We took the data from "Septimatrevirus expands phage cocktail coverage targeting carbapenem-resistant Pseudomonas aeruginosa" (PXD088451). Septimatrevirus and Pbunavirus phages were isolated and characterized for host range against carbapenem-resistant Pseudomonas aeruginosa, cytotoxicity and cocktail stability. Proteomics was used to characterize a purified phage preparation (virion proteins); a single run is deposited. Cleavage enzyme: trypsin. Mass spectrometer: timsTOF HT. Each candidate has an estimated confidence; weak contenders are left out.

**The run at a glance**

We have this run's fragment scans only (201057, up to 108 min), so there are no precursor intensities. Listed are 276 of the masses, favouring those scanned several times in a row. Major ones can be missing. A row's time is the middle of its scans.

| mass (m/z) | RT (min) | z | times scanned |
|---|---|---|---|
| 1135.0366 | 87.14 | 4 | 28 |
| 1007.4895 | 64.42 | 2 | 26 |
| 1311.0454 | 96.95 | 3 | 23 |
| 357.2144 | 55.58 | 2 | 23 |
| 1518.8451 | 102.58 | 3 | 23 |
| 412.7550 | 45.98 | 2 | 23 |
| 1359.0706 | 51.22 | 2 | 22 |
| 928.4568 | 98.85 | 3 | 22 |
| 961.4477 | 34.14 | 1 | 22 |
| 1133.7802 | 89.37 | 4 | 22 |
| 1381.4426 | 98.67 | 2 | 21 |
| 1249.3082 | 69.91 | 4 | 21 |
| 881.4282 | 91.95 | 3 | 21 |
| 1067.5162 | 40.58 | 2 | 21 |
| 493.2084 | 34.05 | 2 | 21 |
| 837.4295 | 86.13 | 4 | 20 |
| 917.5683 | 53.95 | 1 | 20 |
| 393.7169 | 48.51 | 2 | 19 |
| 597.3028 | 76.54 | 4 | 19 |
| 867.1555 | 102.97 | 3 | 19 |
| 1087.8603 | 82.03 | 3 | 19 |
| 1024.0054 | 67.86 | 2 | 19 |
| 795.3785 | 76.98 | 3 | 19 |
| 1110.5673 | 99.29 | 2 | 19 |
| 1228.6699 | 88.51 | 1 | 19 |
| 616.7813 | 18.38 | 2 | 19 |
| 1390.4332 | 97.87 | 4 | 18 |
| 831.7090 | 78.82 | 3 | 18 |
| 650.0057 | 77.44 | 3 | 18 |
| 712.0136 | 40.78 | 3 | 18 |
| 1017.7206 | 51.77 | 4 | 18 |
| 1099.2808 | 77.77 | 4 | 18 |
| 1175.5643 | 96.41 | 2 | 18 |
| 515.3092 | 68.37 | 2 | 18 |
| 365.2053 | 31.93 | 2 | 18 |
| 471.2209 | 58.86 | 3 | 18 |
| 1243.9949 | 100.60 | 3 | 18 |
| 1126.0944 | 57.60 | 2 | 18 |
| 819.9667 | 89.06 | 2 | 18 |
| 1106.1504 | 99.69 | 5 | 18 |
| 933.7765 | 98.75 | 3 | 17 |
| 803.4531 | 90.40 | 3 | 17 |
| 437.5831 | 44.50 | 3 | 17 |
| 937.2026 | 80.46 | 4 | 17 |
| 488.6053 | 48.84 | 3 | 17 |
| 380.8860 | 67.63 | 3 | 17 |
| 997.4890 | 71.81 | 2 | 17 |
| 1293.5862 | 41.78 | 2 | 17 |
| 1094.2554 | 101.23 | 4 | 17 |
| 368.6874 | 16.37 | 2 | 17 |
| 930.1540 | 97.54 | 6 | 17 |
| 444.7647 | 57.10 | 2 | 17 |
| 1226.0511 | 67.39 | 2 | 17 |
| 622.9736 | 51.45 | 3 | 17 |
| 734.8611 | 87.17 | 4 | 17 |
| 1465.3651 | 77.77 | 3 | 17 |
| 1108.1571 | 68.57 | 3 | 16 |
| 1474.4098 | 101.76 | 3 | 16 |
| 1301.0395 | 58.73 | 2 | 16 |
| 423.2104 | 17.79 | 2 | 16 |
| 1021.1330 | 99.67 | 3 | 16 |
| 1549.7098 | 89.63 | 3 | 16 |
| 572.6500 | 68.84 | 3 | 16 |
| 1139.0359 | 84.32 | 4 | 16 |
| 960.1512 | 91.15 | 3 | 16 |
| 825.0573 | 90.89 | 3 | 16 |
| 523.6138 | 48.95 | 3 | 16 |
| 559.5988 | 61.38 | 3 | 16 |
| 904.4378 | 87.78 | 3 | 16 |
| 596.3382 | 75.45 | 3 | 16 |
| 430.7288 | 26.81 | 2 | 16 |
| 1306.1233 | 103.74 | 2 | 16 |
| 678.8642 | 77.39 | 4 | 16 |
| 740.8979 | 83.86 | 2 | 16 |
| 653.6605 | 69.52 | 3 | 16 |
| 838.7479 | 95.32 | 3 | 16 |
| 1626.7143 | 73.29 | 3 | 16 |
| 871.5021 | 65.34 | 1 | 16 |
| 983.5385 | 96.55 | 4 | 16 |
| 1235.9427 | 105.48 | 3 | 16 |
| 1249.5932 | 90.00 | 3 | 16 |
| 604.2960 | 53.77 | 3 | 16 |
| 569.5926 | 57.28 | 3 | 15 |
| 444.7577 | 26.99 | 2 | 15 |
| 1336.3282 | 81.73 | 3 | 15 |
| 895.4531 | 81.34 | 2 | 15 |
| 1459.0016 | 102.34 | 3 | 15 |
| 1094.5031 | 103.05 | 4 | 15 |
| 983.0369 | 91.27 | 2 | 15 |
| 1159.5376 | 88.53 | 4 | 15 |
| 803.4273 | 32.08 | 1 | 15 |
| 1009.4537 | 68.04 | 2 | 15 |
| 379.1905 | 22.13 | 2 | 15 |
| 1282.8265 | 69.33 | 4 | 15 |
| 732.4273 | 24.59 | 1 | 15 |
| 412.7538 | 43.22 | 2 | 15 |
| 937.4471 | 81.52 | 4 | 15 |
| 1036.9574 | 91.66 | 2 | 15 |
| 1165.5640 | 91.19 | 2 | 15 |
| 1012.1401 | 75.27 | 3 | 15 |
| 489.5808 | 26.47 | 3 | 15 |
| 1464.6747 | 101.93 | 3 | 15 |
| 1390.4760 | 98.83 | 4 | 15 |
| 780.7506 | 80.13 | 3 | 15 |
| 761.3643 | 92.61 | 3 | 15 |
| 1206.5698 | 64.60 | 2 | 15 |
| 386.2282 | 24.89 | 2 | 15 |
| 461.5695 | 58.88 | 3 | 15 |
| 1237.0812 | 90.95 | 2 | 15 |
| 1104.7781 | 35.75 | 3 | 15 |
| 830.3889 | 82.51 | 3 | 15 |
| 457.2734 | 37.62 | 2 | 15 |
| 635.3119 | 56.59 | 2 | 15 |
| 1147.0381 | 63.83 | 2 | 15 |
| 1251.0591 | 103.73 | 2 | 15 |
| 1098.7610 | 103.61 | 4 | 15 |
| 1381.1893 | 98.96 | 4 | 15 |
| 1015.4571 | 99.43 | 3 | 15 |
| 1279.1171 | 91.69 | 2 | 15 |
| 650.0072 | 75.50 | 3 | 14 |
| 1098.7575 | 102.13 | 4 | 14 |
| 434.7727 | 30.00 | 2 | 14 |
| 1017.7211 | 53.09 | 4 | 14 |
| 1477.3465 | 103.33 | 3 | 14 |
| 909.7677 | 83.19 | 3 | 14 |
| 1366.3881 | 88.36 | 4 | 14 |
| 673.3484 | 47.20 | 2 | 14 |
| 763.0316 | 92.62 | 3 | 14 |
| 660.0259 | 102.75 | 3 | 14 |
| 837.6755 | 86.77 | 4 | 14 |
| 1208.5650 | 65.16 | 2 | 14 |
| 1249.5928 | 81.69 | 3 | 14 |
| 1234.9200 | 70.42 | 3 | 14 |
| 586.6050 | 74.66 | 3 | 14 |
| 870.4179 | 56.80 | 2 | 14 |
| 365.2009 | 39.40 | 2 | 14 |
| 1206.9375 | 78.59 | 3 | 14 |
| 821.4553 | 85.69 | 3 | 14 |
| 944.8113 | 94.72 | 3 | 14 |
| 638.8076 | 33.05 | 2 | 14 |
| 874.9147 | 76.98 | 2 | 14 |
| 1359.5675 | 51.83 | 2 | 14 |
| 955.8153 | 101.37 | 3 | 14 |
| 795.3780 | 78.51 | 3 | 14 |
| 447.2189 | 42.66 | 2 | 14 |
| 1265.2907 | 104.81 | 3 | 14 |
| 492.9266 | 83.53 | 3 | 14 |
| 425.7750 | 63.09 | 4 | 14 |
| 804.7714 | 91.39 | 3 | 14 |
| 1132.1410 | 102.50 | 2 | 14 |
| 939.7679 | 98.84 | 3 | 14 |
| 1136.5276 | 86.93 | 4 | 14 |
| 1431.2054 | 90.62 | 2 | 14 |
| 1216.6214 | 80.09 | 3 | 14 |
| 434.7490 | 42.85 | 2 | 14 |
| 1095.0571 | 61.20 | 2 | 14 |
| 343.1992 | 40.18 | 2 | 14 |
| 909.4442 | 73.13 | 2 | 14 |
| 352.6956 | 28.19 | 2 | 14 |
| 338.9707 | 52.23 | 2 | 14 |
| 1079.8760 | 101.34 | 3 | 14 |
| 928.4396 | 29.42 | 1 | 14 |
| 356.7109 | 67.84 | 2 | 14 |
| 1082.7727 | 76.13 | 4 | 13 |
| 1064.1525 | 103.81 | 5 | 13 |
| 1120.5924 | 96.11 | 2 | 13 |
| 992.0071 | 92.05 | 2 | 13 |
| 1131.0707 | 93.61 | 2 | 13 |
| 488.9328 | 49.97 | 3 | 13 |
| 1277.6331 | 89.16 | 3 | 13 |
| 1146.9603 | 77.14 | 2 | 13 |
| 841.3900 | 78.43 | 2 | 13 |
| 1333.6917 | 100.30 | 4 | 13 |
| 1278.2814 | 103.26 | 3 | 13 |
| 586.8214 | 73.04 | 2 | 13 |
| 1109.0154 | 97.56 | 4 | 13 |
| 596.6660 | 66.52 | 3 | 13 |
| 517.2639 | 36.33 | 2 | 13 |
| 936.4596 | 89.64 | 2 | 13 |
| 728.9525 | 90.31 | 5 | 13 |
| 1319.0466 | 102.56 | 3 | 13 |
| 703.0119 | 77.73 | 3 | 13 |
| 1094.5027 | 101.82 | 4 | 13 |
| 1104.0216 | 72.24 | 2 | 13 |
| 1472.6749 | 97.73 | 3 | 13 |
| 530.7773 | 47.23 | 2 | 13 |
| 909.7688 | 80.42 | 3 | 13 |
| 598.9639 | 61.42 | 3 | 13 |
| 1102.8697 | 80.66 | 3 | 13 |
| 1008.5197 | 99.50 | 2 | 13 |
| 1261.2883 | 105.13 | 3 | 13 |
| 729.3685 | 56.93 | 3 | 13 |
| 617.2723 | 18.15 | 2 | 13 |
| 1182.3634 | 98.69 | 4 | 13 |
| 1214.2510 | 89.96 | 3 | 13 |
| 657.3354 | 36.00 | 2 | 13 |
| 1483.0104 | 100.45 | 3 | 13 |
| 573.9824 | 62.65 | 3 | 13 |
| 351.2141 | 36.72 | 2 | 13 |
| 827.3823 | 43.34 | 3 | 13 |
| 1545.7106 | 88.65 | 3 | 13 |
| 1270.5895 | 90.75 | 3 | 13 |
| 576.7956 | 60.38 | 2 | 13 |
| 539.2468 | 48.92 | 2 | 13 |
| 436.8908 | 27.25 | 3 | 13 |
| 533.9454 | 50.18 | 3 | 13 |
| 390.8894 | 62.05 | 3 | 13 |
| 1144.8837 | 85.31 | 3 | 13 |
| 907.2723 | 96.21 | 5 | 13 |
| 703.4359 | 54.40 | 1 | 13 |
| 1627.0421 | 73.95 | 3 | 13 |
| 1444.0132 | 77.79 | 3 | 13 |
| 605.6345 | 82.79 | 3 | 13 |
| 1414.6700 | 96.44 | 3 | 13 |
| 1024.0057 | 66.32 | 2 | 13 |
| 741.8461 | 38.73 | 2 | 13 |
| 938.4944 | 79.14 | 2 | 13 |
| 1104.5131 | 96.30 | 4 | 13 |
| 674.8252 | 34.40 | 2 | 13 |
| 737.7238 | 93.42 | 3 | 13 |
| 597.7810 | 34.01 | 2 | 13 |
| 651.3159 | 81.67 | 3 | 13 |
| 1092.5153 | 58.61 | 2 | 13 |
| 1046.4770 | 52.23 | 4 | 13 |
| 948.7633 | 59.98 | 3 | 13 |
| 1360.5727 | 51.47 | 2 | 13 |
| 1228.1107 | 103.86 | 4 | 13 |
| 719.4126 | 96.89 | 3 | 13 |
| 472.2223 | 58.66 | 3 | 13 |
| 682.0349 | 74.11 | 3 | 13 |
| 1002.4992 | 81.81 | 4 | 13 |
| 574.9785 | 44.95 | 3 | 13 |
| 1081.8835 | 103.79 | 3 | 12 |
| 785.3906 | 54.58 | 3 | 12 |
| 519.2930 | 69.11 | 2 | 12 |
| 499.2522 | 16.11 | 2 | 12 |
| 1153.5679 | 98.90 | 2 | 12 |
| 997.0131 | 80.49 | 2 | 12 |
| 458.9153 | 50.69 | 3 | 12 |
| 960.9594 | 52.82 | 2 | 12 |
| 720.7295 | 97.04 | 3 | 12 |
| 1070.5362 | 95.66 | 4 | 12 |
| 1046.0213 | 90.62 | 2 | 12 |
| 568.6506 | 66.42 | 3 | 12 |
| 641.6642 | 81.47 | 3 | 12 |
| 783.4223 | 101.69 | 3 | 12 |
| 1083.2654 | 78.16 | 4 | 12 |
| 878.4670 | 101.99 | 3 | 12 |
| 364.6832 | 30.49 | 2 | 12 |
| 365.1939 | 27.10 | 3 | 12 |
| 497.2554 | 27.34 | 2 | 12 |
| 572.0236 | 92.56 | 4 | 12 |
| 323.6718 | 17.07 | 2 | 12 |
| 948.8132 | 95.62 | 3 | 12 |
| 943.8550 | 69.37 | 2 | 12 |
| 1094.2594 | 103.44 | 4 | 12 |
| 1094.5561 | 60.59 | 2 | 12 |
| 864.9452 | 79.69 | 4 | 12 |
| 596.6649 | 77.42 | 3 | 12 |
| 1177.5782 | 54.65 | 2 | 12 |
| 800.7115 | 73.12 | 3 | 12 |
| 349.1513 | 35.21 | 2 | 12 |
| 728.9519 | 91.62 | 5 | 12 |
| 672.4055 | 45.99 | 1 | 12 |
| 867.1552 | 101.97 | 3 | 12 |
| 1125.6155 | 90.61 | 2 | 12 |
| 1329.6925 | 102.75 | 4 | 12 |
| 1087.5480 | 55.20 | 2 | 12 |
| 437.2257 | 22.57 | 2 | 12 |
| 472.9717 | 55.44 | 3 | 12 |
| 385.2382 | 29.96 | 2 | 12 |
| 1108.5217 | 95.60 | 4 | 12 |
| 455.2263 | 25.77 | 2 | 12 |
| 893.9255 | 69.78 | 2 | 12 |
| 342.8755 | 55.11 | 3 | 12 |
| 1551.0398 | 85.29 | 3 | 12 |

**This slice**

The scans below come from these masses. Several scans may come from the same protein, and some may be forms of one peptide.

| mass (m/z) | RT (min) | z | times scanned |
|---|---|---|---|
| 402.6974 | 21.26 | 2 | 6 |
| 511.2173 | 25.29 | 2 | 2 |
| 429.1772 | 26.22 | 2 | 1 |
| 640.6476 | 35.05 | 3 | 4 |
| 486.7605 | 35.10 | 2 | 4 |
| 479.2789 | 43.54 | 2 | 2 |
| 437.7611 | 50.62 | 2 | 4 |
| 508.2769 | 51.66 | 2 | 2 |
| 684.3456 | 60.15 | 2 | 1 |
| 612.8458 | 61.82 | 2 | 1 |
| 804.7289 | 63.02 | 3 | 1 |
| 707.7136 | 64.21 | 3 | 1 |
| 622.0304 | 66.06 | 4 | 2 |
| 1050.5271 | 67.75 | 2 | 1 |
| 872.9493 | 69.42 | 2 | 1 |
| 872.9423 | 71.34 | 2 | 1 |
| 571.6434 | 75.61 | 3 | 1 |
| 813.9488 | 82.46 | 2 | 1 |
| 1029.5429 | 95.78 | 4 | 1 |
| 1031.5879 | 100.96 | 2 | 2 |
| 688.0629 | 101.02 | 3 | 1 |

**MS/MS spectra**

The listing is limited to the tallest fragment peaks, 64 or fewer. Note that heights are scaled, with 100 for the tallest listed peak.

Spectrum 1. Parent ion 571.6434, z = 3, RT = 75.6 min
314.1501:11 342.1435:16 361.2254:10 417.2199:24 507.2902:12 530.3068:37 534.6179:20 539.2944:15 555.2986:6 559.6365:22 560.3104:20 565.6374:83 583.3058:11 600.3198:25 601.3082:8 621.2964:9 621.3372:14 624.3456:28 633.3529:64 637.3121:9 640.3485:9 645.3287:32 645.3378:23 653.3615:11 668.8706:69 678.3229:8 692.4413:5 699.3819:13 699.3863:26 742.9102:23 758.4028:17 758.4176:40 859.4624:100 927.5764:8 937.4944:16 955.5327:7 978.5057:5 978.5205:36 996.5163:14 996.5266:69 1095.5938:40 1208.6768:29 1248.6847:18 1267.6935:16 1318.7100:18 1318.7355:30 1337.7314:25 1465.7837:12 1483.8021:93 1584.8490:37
Assigned peaks:
417.2199 → y4
530.3068 → y5
645.3287 → y6
758.4176 → y7
859.4624 → y8
996.5266 → y9
1095.5938 → y10
1208.6768 → y11
633.3529 → y12++
668.8706 → y13++
1483.8021 → y14
1584.8490 → y15
978.5057 → y9-H2O
539.2944 → y10-H2O++
1248.6847 → y12-NH3
624.3456 → y12-H2O++
1318.7100 → y13-H2O
1465.7837 → y14-H2O
600.3198 → b6-H2O
699.3819 → b7-H2O
937.4944 → b9-H2O
583.3058 → b11-H2O++
565.6374 → precursor-H2O+++
Candidate peptides:
- QTFAGLVHTLDLGGQR | 0.99

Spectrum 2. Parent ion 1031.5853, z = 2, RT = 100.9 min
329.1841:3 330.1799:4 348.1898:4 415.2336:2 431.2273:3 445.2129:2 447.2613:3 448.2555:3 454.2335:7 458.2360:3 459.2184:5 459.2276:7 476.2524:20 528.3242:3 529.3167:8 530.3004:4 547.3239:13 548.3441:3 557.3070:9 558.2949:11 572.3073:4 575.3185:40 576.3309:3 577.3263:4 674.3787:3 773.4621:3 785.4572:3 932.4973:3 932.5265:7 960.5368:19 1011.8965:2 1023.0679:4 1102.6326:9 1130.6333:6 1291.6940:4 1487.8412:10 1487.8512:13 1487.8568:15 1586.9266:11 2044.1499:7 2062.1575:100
Assigned peaks:
960.5368 → y10
1130.6333 → y12
1487.8512 → y15
1586.9266 → y16
329.1841 → b3
476.2524 → b4
575.3185 → b5
785.4572 → b7
932.5265 → b8
1102.6326 → b10
458.2360 → b4-H2O
459.2276 → b4-NH3
557.3070 → b5-H2O
558.2949 → b5-NH3
448.2555 → a4
547.3239 → a5
1023.0679 → precursor-NH3++
2062.1575 → precursor
330.1799 → SLF-H2O internal
348.1898 → SLF internal
415.2336 → PLFG internal
447.2613 → SLFV internal
Candidate peptides:
- QSLFVPLFGIPAATVTATTK | 0.90

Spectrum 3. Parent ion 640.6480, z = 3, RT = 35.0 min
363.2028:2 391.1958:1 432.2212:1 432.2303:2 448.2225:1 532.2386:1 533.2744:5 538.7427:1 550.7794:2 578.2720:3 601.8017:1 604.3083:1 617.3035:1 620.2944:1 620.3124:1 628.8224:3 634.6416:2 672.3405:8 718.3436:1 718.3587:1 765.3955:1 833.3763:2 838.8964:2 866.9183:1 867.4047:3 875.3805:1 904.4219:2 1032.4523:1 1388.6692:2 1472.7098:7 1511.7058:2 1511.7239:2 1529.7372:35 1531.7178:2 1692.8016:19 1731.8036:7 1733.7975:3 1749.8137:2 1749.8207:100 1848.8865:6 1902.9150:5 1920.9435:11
Assigned peaks:
432.2212 → y4
533.2744 → y5
604.3083 → y6
718.3436 → y7
833.3763 → y8
904.4219 → y9
550.7794 → y11++
628.8224 → y12++
672.3405 → y13++
1472.7098 → y14
1529.7372 → y15
1692.8016 → y16
1749.8137 → y17
1848.8865 → y18
391.1958 → b4
448.2225 → b5
601.8017 → b12++
620.3124 → y12-NH3++
1511.7239 → y15-H2O
1731.8036 → y17-H2O
363.2028 → a4
634.6416 → precursor-H2O+++
Candidate peptides:
- AVGYGESRPVADNATAEGR | 0.99

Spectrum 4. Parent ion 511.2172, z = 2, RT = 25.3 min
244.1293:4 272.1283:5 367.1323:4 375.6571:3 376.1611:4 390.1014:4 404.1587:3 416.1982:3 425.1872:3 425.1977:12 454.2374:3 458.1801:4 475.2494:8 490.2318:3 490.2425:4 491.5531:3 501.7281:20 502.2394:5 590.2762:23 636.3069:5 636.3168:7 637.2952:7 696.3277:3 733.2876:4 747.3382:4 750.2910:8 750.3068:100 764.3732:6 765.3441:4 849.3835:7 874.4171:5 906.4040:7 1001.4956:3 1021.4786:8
Assigned peaks:
475.2494 → y4
590.2762 → y5
750.3068 → y6
375.6571 → y6++
849.3835 → y7
425.1872 → y7++
906.4040 → y8
272.1283 → b3
733.2876 → y6-NH3
244.1293 → a3
Candidate peptides:
- DGVC[Carbamidomethyl]DNVDK | 0.99

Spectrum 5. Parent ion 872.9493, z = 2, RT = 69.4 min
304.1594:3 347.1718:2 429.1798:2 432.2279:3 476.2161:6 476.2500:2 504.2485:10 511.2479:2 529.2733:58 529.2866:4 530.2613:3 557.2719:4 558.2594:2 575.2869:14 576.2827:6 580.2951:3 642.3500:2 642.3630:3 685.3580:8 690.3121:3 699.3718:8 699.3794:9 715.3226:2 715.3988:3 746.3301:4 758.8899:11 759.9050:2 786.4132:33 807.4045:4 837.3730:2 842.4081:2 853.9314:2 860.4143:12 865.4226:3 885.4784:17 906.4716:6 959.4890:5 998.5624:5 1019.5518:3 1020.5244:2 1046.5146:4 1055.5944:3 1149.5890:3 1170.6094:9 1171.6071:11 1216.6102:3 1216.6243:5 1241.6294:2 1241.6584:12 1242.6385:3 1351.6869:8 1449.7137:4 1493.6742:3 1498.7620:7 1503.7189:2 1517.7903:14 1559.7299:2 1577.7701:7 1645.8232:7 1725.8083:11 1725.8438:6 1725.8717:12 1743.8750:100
Assigned peaks:
304.1594 → y2
432.2279 → y4
529.2733 → y5
642.3630 → y6
699.3794 → y7
786.4132 → y8
885.4784 → y9
998.5624 → y10
1055.5944 → y11
1170.6094 → y12
1241.6584 → y13
685.3580 → y14++
758.8899 → y15++
1645.8232 → y16
504.2485 → b4
575.2869 → b5
690.3121 → b6
860.4143 → b8
959.4890 → b9
1046.5146 → b10
1216.6243 → b12
1351.6869 → y14-H2O
1498.7620 → y15-H2O
557.2719 → b5-H2O
558.2594 → b5-NH3
842.4081 → b8-H2O
476.2500 → a4
347.1718 → FQA internal
476.2161 → EFQA internal
1171.6071 → y12 iso1
Candidate peptides:
- VEFQAN[Deamidated]GLVSGLPGAER | 0.99

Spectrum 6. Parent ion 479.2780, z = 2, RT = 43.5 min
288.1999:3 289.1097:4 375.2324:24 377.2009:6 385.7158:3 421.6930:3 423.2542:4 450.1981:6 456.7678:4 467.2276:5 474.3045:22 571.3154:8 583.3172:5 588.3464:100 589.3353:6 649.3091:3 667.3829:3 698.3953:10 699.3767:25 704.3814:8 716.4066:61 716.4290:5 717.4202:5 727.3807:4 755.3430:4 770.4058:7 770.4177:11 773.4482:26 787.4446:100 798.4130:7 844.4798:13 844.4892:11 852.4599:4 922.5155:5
Assigned peaks:
288.1999 → y2
375.2324 → y3
474.3045 → y4
588.3464 → y5
716.4066 → y6
787.4446 → y7
583.3172 → b6
571.3154 → y5-NH3
698.3953 → y6-H2O
699.3767 → y6-NH3
770.4177 → y7-NH3
385.7158 → y7-NH3++
467.2276 → b5-NH3
Candidate peptides:
- GLAQNVSIR | 0.99

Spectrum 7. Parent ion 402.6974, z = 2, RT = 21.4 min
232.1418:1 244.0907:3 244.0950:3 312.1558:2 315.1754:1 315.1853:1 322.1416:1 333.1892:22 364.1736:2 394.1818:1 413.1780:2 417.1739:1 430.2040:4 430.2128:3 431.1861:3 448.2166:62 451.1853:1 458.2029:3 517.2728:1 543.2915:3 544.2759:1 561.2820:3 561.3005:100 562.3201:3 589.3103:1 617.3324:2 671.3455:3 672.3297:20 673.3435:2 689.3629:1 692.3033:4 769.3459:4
Assigned peaks:
232.1418 → y2
333.1892 → y3
448.2166 → y4
561.3005 → y5
689.3629 → y6
244.0907 → b2
315.1754 → y3-H2O
430.2040 → y4-H2O
431.1861 → y4-NH3
543.2915 → y5-H2O
544.2759 → y5-NH3
671.3455 → y6-H2O
672.3297 → y6-NH3
394.1818 → precursor-NH3++
Candidate peptides:
- DQIDTGR | 0.99

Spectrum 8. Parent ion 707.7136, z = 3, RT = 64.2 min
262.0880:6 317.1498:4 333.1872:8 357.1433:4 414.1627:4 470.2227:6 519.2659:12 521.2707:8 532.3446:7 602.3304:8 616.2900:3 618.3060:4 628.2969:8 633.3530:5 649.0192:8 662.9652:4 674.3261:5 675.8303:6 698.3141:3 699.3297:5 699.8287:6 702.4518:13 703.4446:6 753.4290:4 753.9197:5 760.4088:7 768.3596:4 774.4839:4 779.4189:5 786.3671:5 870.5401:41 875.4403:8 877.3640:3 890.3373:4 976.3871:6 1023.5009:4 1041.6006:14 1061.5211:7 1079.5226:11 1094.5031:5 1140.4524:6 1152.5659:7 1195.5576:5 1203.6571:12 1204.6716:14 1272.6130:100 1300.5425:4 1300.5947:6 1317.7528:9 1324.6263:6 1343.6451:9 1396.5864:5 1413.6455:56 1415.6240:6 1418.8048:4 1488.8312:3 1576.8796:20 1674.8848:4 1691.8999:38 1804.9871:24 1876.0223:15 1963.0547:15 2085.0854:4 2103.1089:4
Assigned peaks:
532.3446 → y4
702.4518 → y6
870.5401 → y8
1041.6006 → y10
1204.6716 → y11
1317.7528 → y12
1418.8048 → y13
753.4290 → y14++
1576.8796 → y15
1691.8999 → y16
1804.9871 → y17
1876.0223 → y18
1963.0547 → y19
317.1498 → b4
616.2900 → b7
1488.8312 → y14-NH3
1674.8848 → y16-NH3
786.3671 → b9-H2O
Candidate peptides:
- ASSALDASTIYGNPAGLSK[Carbamidomethyl]LK | 0.65
- ASSALDASTIYGNPAGLSKLK[Carbamidomethyl] | 0.05

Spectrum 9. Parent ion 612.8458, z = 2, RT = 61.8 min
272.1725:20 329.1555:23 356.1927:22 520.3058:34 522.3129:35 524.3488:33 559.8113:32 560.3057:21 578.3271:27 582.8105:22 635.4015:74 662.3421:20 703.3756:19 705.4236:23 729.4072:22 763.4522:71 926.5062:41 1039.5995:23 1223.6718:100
Assigned peaks:
272.1725 → y2
522.3129 → y4
635.4015 → y5
763.4522 → y6
926.5062 → y7
1039.5995 → y8
520.3058 → y8++
703.3756 → b6
Candidate peptides:
- ANLYQLIHPR | 0.99

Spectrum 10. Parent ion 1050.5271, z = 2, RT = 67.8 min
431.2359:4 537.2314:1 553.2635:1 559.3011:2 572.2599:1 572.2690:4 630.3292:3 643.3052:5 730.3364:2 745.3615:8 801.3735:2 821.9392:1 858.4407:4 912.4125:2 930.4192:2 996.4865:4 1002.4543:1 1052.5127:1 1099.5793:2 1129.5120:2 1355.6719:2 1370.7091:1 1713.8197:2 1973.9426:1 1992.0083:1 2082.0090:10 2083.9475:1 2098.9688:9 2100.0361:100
Assigned peaks:
431.2359 → y4
559.3011 → y5
630.3292 → y6
745.3615 → y7
858.4407 → y8
1099.5793 → y10
1370.7091 → y13
572.2690 → b6
643.3052 → b7
730.3364 → b8
801.3735 → b9
930.4192 → b10
1129.5120 → b12
1355.6719 → b14
912.4125 → b10-H2O
2100.0361 → precursor
Candidate peptides:
- ASQGDLASAEAQLIDAQANAR | 0.99

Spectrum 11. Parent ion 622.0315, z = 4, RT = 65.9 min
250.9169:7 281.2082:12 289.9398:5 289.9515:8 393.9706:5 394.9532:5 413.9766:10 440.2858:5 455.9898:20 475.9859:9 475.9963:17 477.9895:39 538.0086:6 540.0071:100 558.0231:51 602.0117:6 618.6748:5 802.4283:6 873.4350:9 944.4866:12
Assigned peaks: none made
Candidate peptides: no peptide assigned

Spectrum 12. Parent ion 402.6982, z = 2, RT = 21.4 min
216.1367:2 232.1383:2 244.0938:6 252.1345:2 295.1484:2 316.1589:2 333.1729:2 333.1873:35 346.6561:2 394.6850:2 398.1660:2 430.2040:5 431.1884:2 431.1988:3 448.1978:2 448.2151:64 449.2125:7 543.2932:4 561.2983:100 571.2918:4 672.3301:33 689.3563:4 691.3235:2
Same precursor as scan 7 and at about the same time. Recurring here: scan 7's b2, y2, y3, y4, y5 and y6.
Assigned peaks:
232.1383 → y2
333.1873 → y3
448.2151 → y4
561.2983 → y5
689.3563 → y6
244.0938 → b2
316.1589 → y3-NH3
430.2040 → y4-H2O
431.1884 → y4-NH3
543.2932 → y5-H2O
672.3301 → y6-NH3
Candidate peptides:
- DQIDTGR | 0.99

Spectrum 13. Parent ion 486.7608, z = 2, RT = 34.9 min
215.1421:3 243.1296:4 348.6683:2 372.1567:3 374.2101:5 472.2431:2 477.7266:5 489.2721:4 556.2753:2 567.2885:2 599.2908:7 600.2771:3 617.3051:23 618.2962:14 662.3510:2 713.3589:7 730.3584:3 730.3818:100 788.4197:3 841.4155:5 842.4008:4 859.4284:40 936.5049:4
Assigned peaks:
374.2101 → y3
617.3051 → y5
730.3818 → y6
859.4284 → y7
243.1296 → b2
599.2908 → y5-H2O
600.2771 → y5-NH3
713.3589 → y6-NH3
841.4155 → y7-H2O
842.4008 → y7-NH3
215.1421 → a2
Candidate peptides:
- LELENQAR | 0.95

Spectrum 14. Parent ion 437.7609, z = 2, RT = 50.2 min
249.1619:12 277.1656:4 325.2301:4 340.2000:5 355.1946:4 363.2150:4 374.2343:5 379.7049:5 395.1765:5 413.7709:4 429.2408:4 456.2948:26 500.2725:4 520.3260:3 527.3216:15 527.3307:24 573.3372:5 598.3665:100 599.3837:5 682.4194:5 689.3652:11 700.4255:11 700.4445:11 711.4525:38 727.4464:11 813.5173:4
Assigned peaks:
456.2948 → y4
527.3307 → y5
598.3665 → y6
711.4525 → y7
249.1619 → a2
429.2408 → precursor-NH3++
Candidate peptides:
- YLAAPALR | 0.98

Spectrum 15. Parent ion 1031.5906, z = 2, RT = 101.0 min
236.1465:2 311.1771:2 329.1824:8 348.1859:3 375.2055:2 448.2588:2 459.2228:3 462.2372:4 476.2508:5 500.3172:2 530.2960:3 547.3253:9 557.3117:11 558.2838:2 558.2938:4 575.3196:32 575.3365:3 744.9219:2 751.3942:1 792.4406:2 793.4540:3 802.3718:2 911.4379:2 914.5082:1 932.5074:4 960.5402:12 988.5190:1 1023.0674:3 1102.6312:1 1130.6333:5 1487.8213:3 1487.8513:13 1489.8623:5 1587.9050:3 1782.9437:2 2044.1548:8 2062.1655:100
The same precursor as scan 2 and at about the same time. Recurring here: scan 2's b3, b4, b5, b10, y10, y12 and y15.
Assigned peaks:
792.4406 → y8
960.5402 → y10
1130.6333 → y12
1487.8513 → y15
329.1824 → b3
476.2508 → b4
575.3196 → b5
1102.6312 → b10
459.2228 → b4-NH3
557.3117 → b5-H2O
558.2938 → b5-NH3
914.5082 → b8-H2O
448.2588 → a4
547.3253 → a5
1023.0674 → precursor-NH3++
2062.1655 → precursor
Candidate peptides:
- QSLFVPLFGIPAATVTATTK | 0.90

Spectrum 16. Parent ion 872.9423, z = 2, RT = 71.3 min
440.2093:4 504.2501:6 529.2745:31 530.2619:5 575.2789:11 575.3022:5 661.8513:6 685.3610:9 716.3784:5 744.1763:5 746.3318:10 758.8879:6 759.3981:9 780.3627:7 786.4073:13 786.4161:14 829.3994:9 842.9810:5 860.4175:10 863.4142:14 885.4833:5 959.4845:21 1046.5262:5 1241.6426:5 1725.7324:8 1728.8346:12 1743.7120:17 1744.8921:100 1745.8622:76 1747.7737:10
The same precursor as scan 5, but 2 min later. The peaks in common include that scan's b9, b10, y5, y8, y9, y13, y14++ and y15++.
Assigned peaks:
529.2745 → y5
786.4073 → y8
885.4833 → y9
1241.6426 → y13
685.3610 → y14++
758.8879 → y15++
504.2501 → b4
575.2789 → b5
860.4175 → b8
959.4845 → b9
1046.5262 → b10
1744.8921 → precursor
Candidate peptides:
- VEFQAN[Deamidated]GLVSGLPGAER | 0.85

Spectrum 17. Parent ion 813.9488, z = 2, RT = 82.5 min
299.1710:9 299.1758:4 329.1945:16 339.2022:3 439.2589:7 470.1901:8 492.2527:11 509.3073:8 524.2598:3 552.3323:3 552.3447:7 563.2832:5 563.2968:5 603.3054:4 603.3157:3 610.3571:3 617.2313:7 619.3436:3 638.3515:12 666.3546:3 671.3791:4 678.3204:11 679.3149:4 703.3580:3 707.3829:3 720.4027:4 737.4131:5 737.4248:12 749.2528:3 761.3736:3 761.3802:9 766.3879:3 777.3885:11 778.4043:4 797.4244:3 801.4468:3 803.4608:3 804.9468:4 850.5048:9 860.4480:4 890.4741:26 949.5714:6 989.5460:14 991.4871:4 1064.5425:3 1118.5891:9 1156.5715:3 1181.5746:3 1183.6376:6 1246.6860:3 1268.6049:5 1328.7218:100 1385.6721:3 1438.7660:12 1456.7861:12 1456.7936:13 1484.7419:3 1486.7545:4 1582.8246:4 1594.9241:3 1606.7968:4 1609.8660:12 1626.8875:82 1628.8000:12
Assigned peaks:
329.1945 → y3
492.2527 → y4
563.2968 → y5
678.3204 → y6
777.3885 → y7
890.4741 → y8
989.5460 → y9
1118.5891 → y10
1328.7218 → y12
1456.7861 → y13
299.1710 → b3
509.3073 → b5
638.3515 → b6
737.4248 → b7
850.5048 → b8
949.5714 → b9
1438.7660 → y13-H2O
720.4027 → b7-NH3
610.3571 → a6
804.9468 → precursor-H2O++
1626.8875 → precursor
339.2022 → QPL internal
439.2589 → PLEV internal
Candidate peptides:
- LGQPLEVLVDAYPGR | 0.99

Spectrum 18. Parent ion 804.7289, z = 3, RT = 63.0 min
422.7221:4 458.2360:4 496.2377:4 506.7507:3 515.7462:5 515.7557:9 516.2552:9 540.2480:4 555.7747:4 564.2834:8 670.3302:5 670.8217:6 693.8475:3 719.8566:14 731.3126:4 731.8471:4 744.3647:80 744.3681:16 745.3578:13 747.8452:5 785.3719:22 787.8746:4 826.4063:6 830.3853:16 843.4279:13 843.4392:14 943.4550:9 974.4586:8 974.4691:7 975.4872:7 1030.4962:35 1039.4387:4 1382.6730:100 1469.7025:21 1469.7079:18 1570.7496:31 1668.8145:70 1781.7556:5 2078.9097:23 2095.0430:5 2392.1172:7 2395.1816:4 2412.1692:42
Assigned peaks:
744.3647 → y6
843.4279 → y7
974.4691 → y8
1382.6730 → y12
1469.7079 → y13
731.3126 → b6
830.3853 → b7
943.4550 → b8
1030.4962 → b9
515.7557 → b9++
564.2834 → b10++
670.3302 → b12++
719.8566 → b13++
785.3719 → b14++
1668.8145 → b15
826.4063 → y7-NH3
506.7507 → b9-H2O++
555.7747 → b10-NH3++
2412.1692 → precursor
540.2480 → PPDVM internal
516.2552 → b9++ iso1
Candidate peptides:
- RPSTC[Carbamidomethyl]EVISPPDVMVPTEQNR | 0.90

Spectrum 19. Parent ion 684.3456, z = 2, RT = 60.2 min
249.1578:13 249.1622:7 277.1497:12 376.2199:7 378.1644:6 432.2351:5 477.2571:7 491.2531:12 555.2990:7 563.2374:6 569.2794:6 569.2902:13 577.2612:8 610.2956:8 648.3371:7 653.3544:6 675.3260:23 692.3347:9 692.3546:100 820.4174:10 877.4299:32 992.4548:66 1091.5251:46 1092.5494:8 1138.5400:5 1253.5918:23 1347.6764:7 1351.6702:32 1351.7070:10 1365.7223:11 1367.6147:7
Assigned peaks:
432.2351 → y3
692.3546 → y5
820.4174 → y6
877.4299 → y7
992.4548 → y8
1091.5251 → y9
277.1497 → b2
376.2199 → b3
491.2531 → b4
249.1578 → a2
675.3260 → precursor-H2O++
378.1644 → YVD internal
Candidate peptides:
- IYVDGQPYAWR | 0.99

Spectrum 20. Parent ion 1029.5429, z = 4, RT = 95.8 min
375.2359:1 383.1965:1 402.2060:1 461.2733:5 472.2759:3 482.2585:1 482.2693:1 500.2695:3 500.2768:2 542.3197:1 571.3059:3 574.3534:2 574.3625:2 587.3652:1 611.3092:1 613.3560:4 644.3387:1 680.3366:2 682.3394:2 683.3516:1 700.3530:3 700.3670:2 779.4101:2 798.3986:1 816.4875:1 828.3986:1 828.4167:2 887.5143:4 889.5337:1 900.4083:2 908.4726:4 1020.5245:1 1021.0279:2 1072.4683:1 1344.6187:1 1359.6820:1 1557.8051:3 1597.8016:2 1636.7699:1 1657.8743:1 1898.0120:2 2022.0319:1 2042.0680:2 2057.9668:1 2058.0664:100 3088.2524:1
Assigned peaks: none made
Candidate peptides: no confident match

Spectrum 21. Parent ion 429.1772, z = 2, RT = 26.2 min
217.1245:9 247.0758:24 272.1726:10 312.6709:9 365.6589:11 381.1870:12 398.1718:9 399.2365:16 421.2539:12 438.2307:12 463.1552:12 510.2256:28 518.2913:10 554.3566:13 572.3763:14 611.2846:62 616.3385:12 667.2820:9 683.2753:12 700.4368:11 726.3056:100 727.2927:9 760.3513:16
Assigned peaks:
510.2256 → y4
611.2846 → y5
726.3056 → y6
247.0758 → b2
463.1552 → b4
Candidate peptides:
- MDTDGYR | 0.98

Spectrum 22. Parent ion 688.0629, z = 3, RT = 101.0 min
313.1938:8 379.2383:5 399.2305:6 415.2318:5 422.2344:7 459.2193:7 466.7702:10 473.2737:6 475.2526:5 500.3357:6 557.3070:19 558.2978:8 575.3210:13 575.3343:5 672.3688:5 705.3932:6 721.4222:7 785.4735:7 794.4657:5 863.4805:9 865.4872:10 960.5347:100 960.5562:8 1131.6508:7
Assigned peaks:
863.4805 → y9
960.5347 → y10
575.3210 → b5
672.3688 → b6
459.2193 → b4-NH3
557.3070 → b5-H2O
558.2978 → b5-NH3
415.2318 → PLFG internal
Candidate peptides:
- QSLFVPLFGIPAATVTATTK | 0.90

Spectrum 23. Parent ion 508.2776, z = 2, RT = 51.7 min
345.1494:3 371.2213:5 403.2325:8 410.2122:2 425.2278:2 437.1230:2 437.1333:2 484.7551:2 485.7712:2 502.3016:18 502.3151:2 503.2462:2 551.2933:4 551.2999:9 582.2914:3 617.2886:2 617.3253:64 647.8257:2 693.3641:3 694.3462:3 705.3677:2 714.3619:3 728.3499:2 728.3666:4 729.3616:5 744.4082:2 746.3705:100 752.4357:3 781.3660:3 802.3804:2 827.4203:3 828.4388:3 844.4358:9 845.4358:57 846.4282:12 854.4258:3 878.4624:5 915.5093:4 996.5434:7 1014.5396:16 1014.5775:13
Assigned peaks:
403.2325 → y3
502.3016 → y4
617.3253 → y5
746.3705 → y6
845.4358 → y7
728.3499 → y6-H2O
827.4203 → y7-H2O
Candidate peptides:
- GLVEDVEVR | 0.95

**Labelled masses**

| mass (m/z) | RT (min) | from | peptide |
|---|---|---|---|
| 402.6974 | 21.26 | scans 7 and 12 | DQIDTGR |
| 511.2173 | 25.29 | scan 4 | DGVC[Carbamidomethyl]DNVDK |
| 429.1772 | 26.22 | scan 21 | MDTDGYR |
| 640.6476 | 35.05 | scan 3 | AVGYGESRPVADNATAEGR |
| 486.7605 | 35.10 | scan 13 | LELENQAR |
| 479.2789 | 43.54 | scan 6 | GLAQNVSIR |
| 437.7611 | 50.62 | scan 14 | YLAAPALR |
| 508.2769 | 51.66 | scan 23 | GLVEDVEVR |
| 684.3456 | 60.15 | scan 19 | IYVDGQPYAWR |
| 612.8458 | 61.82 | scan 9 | ANLYQLIHPR |
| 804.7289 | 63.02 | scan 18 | RPSTC[Carbamidomethyl]EVISPPDVMVPTEQNR |
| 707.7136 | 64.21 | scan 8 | ASSALDASTIYGNPAGLSK[Carbamidomethyl]LK (uncertain) |
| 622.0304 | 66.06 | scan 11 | unassigned |
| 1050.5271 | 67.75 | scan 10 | ASQGDLASAEAQLIDAQANAR |
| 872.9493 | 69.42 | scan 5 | VEFQAN[Deamidated]GLVSGLPGAER |
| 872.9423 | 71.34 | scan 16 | VEFQAN[Deamidated]GLVSGLPGAER |
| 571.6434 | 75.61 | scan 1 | QTFAGLVHTLDLGGQR |
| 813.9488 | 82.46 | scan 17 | LGQPLEVLVDAYPGR |
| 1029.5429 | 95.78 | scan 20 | unassigned |
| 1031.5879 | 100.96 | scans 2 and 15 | QSLFVPLFGIPAATVTATTK |
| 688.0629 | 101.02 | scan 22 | QSLFVPLFGIPAATVTATTK |